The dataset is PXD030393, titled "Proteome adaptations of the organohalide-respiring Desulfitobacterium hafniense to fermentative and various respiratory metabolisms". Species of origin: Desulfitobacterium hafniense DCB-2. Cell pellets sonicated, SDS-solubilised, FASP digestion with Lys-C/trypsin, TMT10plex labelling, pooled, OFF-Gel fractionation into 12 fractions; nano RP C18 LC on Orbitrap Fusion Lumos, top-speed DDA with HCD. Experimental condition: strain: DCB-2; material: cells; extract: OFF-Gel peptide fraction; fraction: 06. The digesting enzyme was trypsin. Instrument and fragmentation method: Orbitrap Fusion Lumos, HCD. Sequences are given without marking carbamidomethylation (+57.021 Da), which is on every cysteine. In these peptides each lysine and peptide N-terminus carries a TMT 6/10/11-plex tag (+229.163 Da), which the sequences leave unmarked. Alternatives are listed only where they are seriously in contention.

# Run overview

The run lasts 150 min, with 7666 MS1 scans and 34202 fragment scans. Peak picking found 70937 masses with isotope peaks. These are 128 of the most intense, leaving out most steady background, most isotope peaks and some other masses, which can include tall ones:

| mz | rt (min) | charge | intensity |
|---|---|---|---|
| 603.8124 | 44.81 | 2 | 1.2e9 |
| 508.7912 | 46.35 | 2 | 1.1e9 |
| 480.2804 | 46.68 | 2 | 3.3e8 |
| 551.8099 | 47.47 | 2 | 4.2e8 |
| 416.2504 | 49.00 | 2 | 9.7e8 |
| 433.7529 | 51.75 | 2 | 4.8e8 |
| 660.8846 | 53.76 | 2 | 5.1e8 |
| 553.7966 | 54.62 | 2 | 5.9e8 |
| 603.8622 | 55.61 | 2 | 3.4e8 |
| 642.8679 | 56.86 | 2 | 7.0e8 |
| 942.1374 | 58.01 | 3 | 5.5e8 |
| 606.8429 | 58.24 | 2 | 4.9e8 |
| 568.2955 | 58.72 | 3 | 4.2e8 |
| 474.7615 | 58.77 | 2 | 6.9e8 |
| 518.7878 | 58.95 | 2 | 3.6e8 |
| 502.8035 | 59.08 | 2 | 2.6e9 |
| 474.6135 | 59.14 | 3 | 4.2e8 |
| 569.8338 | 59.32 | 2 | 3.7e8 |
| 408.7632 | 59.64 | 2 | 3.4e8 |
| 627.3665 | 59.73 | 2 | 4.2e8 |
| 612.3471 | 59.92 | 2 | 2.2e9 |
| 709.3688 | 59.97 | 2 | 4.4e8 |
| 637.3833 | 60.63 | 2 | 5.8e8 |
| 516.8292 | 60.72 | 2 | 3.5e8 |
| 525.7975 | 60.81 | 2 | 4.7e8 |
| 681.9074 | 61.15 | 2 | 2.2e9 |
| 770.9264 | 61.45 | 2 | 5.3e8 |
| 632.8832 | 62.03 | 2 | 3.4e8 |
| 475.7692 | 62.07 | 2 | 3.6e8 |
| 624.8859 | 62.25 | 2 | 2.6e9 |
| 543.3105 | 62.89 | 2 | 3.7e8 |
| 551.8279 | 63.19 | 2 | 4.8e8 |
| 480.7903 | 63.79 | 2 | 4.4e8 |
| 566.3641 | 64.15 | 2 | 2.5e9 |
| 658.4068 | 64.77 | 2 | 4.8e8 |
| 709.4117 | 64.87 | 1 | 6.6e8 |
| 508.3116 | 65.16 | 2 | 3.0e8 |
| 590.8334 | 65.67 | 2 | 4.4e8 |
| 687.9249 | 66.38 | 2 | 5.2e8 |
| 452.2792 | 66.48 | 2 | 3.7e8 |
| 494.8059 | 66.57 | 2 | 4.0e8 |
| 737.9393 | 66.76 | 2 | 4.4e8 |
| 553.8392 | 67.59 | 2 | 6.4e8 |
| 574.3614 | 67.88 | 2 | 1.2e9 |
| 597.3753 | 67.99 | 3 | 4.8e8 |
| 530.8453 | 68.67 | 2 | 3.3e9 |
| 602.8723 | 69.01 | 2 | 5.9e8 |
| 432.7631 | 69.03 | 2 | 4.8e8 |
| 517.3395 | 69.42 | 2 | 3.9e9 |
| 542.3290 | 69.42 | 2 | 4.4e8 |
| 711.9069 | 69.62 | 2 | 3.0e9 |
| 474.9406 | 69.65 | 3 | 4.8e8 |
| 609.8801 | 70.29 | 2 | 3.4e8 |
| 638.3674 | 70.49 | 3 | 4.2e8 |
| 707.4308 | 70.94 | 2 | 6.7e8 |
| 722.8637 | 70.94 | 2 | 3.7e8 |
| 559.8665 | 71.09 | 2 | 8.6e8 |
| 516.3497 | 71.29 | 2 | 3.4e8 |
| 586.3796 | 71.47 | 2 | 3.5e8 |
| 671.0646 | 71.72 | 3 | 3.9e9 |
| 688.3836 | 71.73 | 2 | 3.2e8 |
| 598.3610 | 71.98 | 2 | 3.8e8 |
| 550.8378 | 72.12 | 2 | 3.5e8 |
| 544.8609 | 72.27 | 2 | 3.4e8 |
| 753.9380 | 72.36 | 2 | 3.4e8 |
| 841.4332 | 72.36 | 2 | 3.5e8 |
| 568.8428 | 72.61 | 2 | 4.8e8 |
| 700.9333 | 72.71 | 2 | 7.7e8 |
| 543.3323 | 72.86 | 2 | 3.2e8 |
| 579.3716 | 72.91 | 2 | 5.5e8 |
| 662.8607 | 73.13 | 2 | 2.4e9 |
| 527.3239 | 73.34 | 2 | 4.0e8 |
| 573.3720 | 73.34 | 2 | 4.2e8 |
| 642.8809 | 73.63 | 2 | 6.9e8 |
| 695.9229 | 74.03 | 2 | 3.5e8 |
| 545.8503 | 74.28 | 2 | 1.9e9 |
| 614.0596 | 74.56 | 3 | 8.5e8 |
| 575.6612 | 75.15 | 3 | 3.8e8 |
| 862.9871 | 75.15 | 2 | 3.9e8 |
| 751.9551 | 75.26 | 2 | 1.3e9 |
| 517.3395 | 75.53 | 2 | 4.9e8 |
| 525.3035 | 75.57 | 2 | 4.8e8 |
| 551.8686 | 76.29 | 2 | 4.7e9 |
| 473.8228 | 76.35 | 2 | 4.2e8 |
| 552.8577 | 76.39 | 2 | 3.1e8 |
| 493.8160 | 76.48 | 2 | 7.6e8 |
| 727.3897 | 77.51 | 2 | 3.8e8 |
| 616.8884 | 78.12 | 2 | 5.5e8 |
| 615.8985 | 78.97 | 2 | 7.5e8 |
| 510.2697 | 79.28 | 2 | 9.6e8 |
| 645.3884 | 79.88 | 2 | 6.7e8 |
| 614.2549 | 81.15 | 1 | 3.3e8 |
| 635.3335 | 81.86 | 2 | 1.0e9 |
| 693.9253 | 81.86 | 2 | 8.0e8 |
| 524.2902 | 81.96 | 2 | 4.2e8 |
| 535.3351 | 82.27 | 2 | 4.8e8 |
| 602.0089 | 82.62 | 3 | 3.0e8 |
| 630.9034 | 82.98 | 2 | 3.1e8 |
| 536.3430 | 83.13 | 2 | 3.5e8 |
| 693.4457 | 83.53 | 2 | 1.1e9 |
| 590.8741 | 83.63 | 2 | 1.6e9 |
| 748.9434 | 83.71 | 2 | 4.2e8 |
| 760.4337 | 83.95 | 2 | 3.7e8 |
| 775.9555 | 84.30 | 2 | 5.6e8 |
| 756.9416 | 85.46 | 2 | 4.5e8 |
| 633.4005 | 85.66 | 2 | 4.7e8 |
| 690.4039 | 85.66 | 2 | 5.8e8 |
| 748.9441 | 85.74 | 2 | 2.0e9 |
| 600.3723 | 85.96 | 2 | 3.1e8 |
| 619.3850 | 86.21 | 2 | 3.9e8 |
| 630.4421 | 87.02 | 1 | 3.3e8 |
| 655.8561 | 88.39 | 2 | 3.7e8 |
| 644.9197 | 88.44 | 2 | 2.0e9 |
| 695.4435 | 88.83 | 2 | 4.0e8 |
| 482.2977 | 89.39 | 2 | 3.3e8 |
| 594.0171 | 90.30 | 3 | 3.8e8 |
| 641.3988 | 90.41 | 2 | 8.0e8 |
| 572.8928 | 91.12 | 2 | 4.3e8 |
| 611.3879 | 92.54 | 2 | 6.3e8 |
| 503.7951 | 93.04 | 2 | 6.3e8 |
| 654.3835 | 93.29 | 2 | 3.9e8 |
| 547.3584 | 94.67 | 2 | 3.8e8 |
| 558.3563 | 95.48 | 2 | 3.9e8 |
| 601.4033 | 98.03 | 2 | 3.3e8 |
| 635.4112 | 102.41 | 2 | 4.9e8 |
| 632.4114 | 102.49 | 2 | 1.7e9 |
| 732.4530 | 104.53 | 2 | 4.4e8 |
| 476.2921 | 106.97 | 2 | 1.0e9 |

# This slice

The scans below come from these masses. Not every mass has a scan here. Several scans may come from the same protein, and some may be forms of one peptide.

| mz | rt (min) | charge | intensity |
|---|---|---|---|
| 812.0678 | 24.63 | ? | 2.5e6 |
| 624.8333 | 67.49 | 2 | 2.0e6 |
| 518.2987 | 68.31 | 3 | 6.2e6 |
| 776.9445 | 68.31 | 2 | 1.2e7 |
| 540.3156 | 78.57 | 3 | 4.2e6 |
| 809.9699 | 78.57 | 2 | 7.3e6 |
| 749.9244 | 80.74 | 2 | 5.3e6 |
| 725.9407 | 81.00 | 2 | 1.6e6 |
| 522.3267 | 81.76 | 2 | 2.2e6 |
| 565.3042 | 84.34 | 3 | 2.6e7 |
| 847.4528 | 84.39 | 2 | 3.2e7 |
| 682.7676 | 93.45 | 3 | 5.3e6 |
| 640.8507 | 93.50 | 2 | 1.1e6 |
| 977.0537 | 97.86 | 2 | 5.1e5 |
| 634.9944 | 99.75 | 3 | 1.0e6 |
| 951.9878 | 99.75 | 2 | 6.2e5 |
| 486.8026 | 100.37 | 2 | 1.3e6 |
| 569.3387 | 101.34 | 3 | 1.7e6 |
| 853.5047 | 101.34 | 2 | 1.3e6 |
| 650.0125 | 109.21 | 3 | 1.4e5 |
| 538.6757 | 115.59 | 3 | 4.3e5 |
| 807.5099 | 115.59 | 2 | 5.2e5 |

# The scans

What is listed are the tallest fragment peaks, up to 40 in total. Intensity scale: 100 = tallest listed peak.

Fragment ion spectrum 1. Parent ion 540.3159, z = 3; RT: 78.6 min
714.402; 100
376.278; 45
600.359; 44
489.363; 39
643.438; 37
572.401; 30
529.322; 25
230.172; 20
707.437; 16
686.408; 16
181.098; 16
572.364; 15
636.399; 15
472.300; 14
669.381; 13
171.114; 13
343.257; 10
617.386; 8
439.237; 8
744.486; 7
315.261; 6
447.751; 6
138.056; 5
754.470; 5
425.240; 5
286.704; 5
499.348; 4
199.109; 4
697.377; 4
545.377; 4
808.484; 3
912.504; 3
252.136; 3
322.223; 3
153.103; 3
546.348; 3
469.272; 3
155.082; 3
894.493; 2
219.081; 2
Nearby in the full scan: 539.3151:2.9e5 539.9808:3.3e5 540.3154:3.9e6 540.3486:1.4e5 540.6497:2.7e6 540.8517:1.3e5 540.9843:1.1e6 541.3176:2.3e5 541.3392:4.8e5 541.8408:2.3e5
Peak labels:
int(PT-CO) 171.114
int(PT-H2O) 181.098
int(PT) 199.109
int(AM(+15.99)) 219.081
intact tag 230.172
a1 315.261
b1 343.257
y1 376.278
b2 472.300
y2 489.363
b3 529.322
a4 572.364
y3-CH4SO 572.401
b4 600.359
y3 636.399
y4-CH4SO 643.438
a5 686.408
b5-NH3 697.377
y4 707.437
b5 714.402
y5-CH4SO 744.486
y5 808.484
b7-H2O 894.493
b7 912.504
Candidate: IEGANPTAM(+15.99)LK
Probability correct: 99%

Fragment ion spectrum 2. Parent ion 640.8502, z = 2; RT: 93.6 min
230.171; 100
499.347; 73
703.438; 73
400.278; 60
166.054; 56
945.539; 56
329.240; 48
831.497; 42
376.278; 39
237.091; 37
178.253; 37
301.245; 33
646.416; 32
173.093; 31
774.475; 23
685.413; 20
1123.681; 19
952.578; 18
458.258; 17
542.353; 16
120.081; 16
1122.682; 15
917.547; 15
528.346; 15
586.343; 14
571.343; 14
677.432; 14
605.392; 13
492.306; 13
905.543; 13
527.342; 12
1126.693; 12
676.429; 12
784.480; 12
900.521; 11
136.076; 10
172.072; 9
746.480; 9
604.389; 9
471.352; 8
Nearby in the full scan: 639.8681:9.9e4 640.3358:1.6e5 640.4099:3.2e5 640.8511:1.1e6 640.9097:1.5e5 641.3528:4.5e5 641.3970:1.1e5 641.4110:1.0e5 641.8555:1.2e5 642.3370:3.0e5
Peak labels:
Imm-F 120.081
y1 166.054
int(GN) 172.072
y2-CH4SO 173.093
intact tag 230.171
y2 237.091
a1 301.245
b1 329.240
b2 400.278
a3 471.352
b3 499.347
b4 646.416
b5 703.438
a6 746.480
b6 774.475
b7 831.497
a8 917.547
b8 945.539
Candidate: VAVFGAGNVAM(+15.99)
Probability correct: 99%

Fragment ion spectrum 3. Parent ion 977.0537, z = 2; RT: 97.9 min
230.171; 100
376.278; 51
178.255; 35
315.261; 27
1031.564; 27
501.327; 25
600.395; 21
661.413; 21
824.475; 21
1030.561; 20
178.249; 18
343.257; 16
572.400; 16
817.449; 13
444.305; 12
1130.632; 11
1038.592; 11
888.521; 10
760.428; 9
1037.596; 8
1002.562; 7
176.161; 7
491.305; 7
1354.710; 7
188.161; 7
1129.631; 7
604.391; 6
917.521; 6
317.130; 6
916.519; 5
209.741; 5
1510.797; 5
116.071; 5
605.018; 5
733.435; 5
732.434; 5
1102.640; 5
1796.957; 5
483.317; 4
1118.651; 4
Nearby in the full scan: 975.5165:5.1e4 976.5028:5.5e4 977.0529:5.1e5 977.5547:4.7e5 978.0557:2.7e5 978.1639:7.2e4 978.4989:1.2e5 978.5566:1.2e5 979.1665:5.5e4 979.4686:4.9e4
Peak labels:
intact tag 230.171
a1 315.261
int(GVC) 317.130
b1 343.257
y1 376.278
b2 444.305
b3-H2O 483.317
y2 491.305
b3 501.327
a4 572.400
b4 600.395
y3 604.391
y4 661.413
a5 732.434
b5 760.428
b6 817.449
y5 824.475
a7 888.521
b7 916.519
b7 isotope 917.521
a8 1002.562
b8 1030.561
y7 1037.596
y8-H2O 1118.651
b9 1129.631
Candidate: ITGVCGVNVYGLDK
Probability correct: 99%

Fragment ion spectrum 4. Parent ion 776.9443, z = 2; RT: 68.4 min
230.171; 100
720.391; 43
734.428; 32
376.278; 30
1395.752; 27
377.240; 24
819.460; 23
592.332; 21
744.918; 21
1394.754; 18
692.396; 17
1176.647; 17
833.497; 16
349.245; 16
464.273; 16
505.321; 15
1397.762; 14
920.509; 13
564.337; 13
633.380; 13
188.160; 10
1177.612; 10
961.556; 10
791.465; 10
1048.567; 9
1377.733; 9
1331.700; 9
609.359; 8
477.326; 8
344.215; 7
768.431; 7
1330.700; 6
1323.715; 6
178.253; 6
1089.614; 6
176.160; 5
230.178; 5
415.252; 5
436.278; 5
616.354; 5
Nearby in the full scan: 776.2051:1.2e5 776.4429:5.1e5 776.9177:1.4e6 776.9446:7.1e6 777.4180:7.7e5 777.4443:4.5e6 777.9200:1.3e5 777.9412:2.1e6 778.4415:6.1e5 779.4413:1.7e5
Peak labels:
intact tag 230.171
a1 349.245
y1 376.278
b1 377.240
a2 436.278
b2 464.273
y2 505.321
a3 564.337
b3 592.332
y3-NH3 616.354
y3 633.380
a4 692.396
b4 720.391
y4 734.428
precursor-NH3^2 768.431
a5 791.465
b5 819.460
y5 833.497
b6 920.509
y6 961.556
b7 1048.567
y7 1089.614
y8 1176.647
b8 1177.612
Candidate: FSQQVTQEK
Probability correct: 99%

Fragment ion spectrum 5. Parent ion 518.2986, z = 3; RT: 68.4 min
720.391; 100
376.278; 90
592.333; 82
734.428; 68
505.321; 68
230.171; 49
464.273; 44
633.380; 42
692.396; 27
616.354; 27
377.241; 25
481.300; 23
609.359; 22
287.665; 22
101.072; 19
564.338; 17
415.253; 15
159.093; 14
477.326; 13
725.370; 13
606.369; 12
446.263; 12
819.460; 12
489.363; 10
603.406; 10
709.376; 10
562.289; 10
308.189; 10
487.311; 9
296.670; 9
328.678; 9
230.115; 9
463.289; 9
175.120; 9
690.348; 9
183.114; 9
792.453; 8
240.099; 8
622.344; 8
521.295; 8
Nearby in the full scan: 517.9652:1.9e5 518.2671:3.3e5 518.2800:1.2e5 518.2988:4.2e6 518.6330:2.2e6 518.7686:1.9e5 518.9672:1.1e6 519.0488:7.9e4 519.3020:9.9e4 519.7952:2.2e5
Same neutral mass as scan 4, in a different charge state and at about the same time. Recurring here: scan 4's b2, b3, b4, b5, y1, y2, y3 and y4.
Peak labels:
Imm-Q 101.072
int(TQ) 230.115
intact tag 230.171
y3-H2O^2 308.189
y1 376.278
b1 377.241
b2-H2O 446.263
b2 464.273
y2-H2O 487.311
y2 505.321
a3 564.338
b3 592.333
y3-NH3 616.354
y3 633.380
a4 692.396
b4 720.391
y4 734.428
b5 819.460
Candidate: FSQQVTQEK
Probability correct: 99%

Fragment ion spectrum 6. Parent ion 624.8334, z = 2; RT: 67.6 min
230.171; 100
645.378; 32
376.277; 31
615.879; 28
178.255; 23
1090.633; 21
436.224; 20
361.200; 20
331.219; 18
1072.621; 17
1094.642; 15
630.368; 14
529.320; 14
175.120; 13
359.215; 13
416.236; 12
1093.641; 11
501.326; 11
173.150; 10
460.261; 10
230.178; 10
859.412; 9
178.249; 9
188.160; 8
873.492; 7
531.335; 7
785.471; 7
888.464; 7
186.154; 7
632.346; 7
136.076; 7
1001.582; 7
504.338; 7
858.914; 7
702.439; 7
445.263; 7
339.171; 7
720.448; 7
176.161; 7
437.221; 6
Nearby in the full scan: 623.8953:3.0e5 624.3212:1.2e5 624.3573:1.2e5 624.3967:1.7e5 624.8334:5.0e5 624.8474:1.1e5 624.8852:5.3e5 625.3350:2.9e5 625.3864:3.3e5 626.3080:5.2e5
Peak labels:
y1 175.120
intact tag 230.171
y2 361.200
b3 445.263
b5 645.378
b7 888.464
Candidate: ASGISQDWR
Probability correct: 65%
Other possibilities: none of these (35%)

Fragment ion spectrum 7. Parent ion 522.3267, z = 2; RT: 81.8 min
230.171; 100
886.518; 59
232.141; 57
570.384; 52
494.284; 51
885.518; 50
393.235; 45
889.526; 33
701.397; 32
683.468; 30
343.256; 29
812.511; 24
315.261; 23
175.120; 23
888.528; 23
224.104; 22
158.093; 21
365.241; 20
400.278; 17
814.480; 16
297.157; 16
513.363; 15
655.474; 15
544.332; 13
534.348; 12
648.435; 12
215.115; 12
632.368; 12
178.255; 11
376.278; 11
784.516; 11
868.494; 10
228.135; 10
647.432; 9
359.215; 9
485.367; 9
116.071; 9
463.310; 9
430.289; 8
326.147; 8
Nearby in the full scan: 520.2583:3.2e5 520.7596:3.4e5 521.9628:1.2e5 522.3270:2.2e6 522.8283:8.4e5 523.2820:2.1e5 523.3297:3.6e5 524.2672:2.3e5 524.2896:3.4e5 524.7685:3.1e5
Peak labels:
y1-NH3 158.093
y1 175.120
y2-NH3 215.115
int(GLG) 228.135
intact tag 230.171
y2 232.141
a1 315.261
b1 343.256
b2 400.278
a3 485.367
b3 513.363
b4 570.384
a5 655.474
b5 683.468
y7 701.397
a6 784.516
b6 812.511
Candidate: LGLGLEGR
Probability correct: 99%

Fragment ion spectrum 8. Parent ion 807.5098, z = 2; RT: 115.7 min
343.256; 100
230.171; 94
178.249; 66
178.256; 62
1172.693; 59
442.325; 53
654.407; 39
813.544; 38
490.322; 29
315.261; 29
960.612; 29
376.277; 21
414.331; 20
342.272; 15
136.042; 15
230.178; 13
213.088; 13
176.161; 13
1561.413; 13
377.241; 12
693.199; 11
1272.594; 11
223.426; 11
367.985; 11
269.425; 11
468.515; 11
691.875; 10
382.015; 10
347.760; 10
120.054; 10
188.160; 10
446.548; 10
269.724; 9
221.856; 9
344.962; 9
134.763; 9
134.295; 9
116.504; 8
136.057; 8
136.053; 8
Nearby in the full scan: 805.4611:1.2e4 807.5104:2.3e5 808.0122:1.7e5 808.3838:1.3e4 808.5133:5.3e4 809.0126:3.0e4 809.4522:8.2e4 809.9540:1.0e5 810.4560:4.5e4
Peak labels:
int(PD) 213.088
intact tag 230.171
a1 315.261
b1 343.256
y1 376.277
a2 414.331
b2 442.325
y2 490.322
b4 654.407
y5 813.544
y6 960.612
y8 1172.693
Candidate: IVPDFPLINK
Probability correct: 99%

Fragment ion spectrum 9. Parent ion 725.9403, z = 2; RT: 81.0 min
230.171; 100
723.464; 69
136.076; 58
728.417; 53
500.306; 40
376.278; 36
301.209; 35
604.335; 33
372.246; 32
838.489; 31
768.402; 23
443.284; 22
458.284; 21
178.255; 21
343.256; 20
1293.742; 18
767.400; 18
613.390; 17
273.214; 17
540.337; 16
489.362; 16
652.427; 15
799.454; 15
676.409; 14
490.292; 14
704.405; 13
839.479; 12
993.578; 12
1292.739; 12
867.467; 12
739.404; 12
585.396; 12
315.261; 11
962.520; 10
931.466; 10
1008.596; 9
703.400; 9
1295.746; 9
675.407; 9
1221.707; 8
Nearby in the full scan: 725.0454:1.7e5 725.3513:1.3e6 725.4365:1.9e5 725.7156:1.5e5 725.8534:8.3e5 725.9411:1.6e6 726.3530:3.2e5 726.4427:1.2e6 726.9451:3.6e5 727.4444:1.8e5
Peak labels:
Imm-Y 136.076
intact tag 230.171
a1 273.214
b1 301.209
b2 372.246
y1 376.278
b3 443.284
y2 489.362
b4 500.306
a5 585.396
b5 613.390
y3 652.427
y4 723.464
b6 728.417
b7 799.454
y5 838.489
b8 962.520
y7 1008.596
Candidate: AAAGIN(+0.98)AYLK
Probability correct: 99%

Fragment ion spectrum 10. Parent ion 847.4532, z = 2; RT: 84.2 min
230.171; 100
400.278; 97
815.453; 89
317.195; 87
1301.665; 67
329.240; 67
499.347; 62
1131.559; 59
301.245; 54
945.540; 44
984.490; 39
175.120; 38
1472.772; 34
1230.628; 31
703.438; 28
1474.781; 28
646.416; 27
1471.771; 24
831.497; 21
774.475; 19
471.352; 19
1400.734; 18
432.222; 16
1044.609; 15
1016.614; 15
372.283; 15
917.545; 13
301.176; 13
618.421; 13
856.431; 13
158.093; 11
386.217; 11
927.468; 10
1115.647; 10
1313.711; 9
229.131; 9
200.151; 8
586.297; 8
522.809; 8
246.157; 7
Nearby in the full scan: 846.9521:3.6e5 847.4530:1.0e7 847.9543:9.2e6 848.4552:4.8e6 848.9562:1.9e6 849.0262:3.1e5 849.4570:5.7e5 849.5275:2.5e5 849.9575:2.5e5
Compared with scan 2, the neutral mass is about 413.21 Da heavier. Shared peaks include that scan's b1, b2, b3, b4, b5, b6, b7 and b8.
Peak labels:
y1-NH3 158.093
y1 175.120
y2-NH3 229.131
intact tag 230.171
y2 246.157
a1 301.245
y3 317.195
b1 329.240
a2 372.283
b2 400.278
y4 432.222
a3 471.352
b3 499.347
y6-CH4SO 586.297
a4 618.421
b4 646.416
b5 703.438
b6 774.475
precursor-CH4SO^2 815.453
b7 831.497
y9-CH4SO 856.431
a8 917.545
y10-CH4SO 927.468
b8 945.540
y11-CH4SO 984.490
a9 1016.614
b9 1044.609
b10 1115.647
y12-CH4SO 1131.559
y13-CH4SO 1230.628
y14-CH4SO 1301.665
b12-CH4SO 1313.711
Candidate: VAVFGAGNVAM(+15.99)DAAR
Probability correct: 99%

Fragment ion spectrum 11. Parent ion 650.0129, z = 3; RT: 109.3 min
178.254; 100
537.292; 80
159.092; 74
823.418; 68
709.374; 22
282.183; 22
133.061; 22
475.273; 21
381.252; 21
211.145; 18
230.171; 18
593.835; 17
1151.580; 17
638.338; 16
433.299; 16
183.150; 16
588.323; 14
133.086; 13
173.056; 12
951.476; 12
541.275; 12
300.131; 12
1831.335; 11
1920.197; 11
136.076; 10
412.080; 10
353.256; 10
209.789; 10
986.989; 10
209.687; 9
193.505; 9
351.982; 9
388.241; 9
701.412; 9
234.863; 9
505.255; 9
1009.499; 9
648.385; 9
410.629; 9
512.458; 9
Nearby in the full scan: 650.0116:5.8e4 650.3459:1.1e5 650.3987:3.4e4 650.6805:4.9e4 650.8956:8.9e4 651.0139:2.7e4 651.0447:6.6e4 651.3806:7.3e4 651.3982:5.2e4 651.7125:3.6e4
Peak labels:
y1 133.061
Imm-Y 136.076
Imm-W 159.092
y2-NH3 173.056
intact tag 230.171
int(PLA) 282.183
y3-H2O 300.131
int(AVPL) 381.252
b2 388.241
b3 475.273
b4 638.338
b5 709.374
b6 823.418
b7 1009.499
b9 1151.580
Candidate: SASYANWAAVPLAVQGN
Probability correct: 99%

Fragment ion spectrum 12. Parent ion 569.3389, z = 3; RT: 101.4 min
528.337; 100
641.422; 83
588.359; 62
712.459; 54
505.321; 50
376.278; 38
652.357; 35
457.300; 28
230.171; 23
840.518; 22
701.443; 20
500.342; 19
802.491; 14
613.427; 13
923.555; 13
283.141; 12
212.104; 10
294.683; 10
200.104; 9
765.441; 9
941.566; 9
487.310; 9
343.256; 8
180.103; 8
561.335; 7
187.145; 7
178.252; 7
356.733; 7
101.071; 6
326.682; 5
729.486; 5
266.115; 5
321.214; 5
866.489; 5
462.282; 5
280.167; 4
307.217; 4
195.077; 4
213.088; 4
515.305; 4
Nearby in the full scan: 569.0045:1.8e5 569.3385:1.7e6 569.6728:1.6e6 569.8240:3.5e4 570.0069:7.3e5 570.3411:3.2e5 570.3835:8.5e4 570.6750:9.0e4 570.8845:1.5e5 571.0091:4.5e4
Peak labels:
Imm-Q 101.071
int(AQ) 200.104
intact tag 230.171
y3-CH4SO^2 294.683
y3^2 326.682
b1 343.256
y1 376.278
b2 457.300
y2-H2O 487.310
a3 500.342
y2 505.321
b3 528.337
y3-CH4SO 588.359
a4 613.427
b4 641.422
y3 652.357
y4-CH4SO 701.443
b5 712.459
y4 765.441
y5-CH4SO 802.491
b6 840.518
y5 866.489
b7-H2O 923.555
b7 941.566
Candidate: LNAIAQTLM(+15.99)EK
Probability correct: 99%

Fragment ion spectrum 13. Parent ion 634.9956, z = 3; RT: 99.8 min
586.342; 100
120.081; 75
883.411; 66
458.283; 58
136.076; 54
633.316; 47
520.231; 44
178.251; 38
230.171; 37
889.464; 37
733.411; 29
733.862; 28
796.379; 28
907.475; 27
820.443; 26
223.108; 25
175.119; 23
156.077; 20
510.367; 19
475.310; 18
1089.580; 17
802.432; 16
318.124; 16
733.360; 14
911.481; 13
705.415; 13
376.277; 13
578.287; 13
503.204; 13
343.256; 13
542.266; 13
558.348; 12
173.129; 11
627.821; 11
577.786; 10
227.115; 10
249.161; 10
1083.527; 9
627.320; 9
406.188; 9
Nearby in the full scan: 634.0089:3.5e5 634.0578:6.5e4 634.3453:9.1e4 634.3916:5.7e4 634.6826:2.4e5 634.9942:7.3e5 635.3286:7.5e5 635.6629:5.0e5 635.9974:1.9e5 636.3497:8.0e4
Peak labels:
Imm-F 120.081
Imm-Y 136.076
y1 175.119
intact tag 230.171
y2-NH3 318.124
b1 343.256
y3 406.188
b2 458.283
y4-NH3 503.204
y4 520.231
y9^2 542.266
a3 558.348
b3 586.342
y5 633.316
a4 705.415
b4 733.411
y6 796.379
b5-H2O 802.432
b5 820.443
y7 883.411
b6-H2O 889.464
b6 907.475
y9 1083.527
b8-H2O 1089.580
Candidate: LDQFSSLSYINACR
Probability correct: 99%

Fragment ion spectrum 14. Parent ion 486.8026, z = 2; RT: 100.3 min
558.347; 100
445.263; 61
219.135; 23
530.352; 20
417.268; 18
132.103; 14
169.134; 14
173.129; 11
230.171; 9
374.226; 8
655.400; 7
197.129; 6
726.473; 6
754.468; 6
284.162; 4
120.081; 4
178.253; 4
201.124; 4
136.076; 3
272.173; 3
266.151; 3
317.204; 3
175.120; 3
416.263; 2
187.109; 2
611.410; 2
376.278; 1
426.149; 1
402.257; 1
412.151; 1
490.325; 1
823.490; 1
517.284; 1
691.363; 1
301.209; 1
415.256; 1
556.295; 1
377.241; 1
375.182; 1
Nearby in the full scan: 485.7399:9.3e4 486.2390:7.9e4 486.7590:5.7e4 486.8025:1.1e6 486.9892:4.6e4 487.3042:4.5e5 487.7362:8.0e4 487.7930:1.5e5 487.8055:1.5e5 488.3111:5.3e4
Peak labels:
y1 132.103
int(PV-CO) 169.134
int(VS) 187.109
int(PV) 197.129
y2-H2O 201.124
y2 219.135
intact tag 230.171
int(PVS-H2O) 266.151
int(PVS) 284.162
b1 317.204
b2 374.226
y4 415.256
a3 417.268
b3 445.263
a4 530.352
b4 558.347
b5 655.400
a6 726.473
b6 754.468
b7-H2O 823.490
Candidate: SGALPVSL
Probability correct: 99%

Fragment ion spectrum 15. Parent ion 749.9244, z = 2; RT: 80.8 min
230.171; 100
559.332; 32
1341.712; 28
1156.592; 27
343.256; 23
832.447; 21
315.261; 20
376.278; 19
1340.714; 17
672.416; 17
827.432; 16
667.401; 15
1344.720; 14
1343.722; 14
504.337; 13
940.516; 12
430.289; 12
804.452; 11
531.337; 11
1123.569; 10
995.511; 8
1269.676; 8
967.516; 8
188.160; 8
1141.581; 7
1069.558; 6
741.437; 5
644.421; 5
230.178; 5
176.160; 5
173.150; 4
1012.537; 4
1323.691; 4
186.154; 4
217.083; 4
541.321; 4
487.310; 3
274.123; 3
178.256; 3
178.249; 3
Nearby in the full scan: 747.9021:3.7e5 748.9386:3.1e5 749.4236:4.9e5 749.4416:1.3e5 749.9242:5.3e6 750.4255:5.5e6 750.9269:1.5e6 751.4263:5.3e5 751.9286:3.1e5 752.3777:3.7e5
Peak labels:
int(SE) 217.083
intact tag 230.171
int(LC) 274.123
a1 315.261
b1 343.256
y1 376.278
b2 430.289
y2-NH3 487.310
y2 504.337
a3 531.337
b3-H2O 541.321
b3 559.332
a4 644.421
y3 667.401
b4 672.416
a5 804.452
y4 827.432
b5 832.447
y5 940.516
a6 967.516
b6 995.511
y6 1069.558
b7 1123.569
y7 1156.592
Candidate: ISELCYQK
Probability correct: 99%

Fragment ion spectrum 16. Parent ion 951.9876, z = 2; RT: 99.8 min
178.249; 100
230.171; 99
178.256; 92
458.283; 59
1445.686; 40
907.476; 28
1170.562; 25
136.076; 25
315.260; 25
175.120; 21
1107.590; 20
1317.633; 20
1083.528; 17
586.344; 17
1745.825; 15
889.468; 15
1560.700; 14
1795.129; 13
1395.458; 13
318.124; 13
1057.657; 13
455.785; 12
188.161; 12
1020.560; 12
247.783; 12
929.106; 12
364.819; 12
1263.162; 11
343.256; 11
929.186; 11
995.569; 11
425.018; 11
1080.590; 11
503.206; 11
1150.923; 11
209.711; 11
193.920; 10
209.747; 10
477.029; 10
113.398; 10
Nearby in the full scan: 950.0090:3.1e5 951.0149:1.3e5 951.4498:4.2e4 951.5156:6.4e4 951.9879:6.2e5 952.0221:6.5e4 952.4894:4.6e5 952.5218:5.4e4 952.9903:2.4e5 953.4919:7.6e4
Same neutral mass as scan 13, in a different charge state and at about the same time. The peaks in common include scan 13's b1, b2, b3, b6, y1 and y9.
Peak labels:
Imm-Y 136.076
y1 175.120
intact tag 230.171
a1 315.260
y2-NH3 318.124
b1 343.256
b2 458.283
y4-NH3 503.206
b3 586.344
b6-H2O 889.468
b6 907.476
b7 1020.560
y9 1083.528
b8 1107.590
y10 1170.562
y11 1317.633
y12 1445.686
Candidate: LDQFSSLSYINACR
Probability correct: 99%

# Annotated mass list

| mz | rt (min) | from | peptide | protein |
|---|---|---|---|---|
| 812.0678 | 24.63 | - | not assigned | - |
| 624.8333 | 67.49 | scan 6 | ASGISQDWR (uncertain) | NADH dehydrogenase (Ubiquinone) 30 kDa subunit (B8FUL9), if the peptide is right |
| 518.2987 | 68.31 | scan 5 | FSQQVTQEK | secD |
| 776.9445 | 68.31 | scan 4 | FSQQVTQEK | secD |
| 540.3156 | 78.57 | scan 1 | IEGANPTAM(+15.99)LK | Peptidase M24 (B8FWU0) |
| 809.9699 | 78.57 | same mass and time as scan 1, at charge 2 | IEGANPTAM(+15.99)LK | Peptidase M24 (B8FWU0) |
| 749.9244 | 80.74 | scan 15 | ISELCYQK | Prevent-host-death family protein (B8FWJ4) |
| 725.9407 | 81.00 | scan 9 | AAAGIN(+0.98)AYLK | Glutamate synthase (NADPH), homotetrameric (B8FQ58) |
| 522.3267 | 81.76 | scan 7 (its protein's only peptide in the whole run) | LGLGLEGR | ABC transporter related (B8FXD5) (rests on one peptide) |
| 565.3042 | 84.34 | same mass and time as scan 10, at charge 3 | VAVFGAGNVAM(+15.99)DAAR | Glutamate synthase (NADPH), homotetrameric (B8FQ58) |
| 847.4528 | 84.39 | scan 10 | VAVFGAGNVAM(+15.99)DAAR | Glutamate synthase (NADPH), homotetrameric (B8FQ58) |
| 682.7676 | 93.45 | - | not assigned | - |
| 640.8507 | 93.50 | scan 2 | VAVFGAGNVAM(+15.99) | Glutamate synthase (NADPH), homotetrameric (B8FQ58) |
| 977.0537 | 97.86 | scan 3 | ITGVCGVNVYGLDK | Radical SAM domain protein (B8FTU4) |
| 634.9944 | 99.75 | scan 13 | LDQFSSLSYINACR | Radical SAM domain protein (B8FTU4) |
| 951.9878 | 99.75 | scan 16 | LDQFSSLSYINACR | Radical SAM domain protein (B8FTU4) |
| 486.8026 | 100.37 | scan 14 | SGALPVSL | secD |
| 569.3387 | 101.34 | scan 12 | LNAIAQTLM(+15.99)EK | ftsH |
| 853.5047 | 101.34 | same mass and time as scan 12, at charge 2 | LNAIAQTLM(+15.99)EK | ftsH |
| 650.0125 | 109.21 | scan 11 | SASYANWAAVPLAVQGN | NADH dehydrogenase (Ubiquinone) 30 kDa subunit (B8FUL9) |
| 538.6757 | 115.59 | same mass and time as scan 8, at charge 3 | IVPDFPLINK | NADH dehydrogenase (Ubiquinone) 30 kDa subunit (B8FUL9) |
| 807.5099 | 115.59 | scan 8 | IVPDFPLINK | NADH dehydrogenase (Ubiquinone) 30 kDa subunit (B8FUL9) |

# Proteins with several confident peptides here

- Scans 2, 9 and 10: 3 peptides of Glutamate synthase (NADPH), homotetrameric (Dhaf_3501, B8FQ58). These scans cover residues 282-296 and 451-460 of its 463 residues.
- Scans 3, 13 and 16: 2 peptides of Radical SAM domain protein (Dhaf_4178, B8FTU4). These scans cover residues 72-85 and 409-422 of its 440 residues.
- Scans 4, 5 and 14: 2 peptides of Multifunctional fusion protein (secD, B8FQU8). These scans cover residues 214-221 and 484-492 of its 735 residues.
- Scans 8 and 11: 2 peptides of NADH dehydrogenase (Ubiquinone) 30 kDa subunit (Dhaf_4284, B8FUL9). These scans cover residues 514-540 of its 551 residues. Scan 6 may belong here too.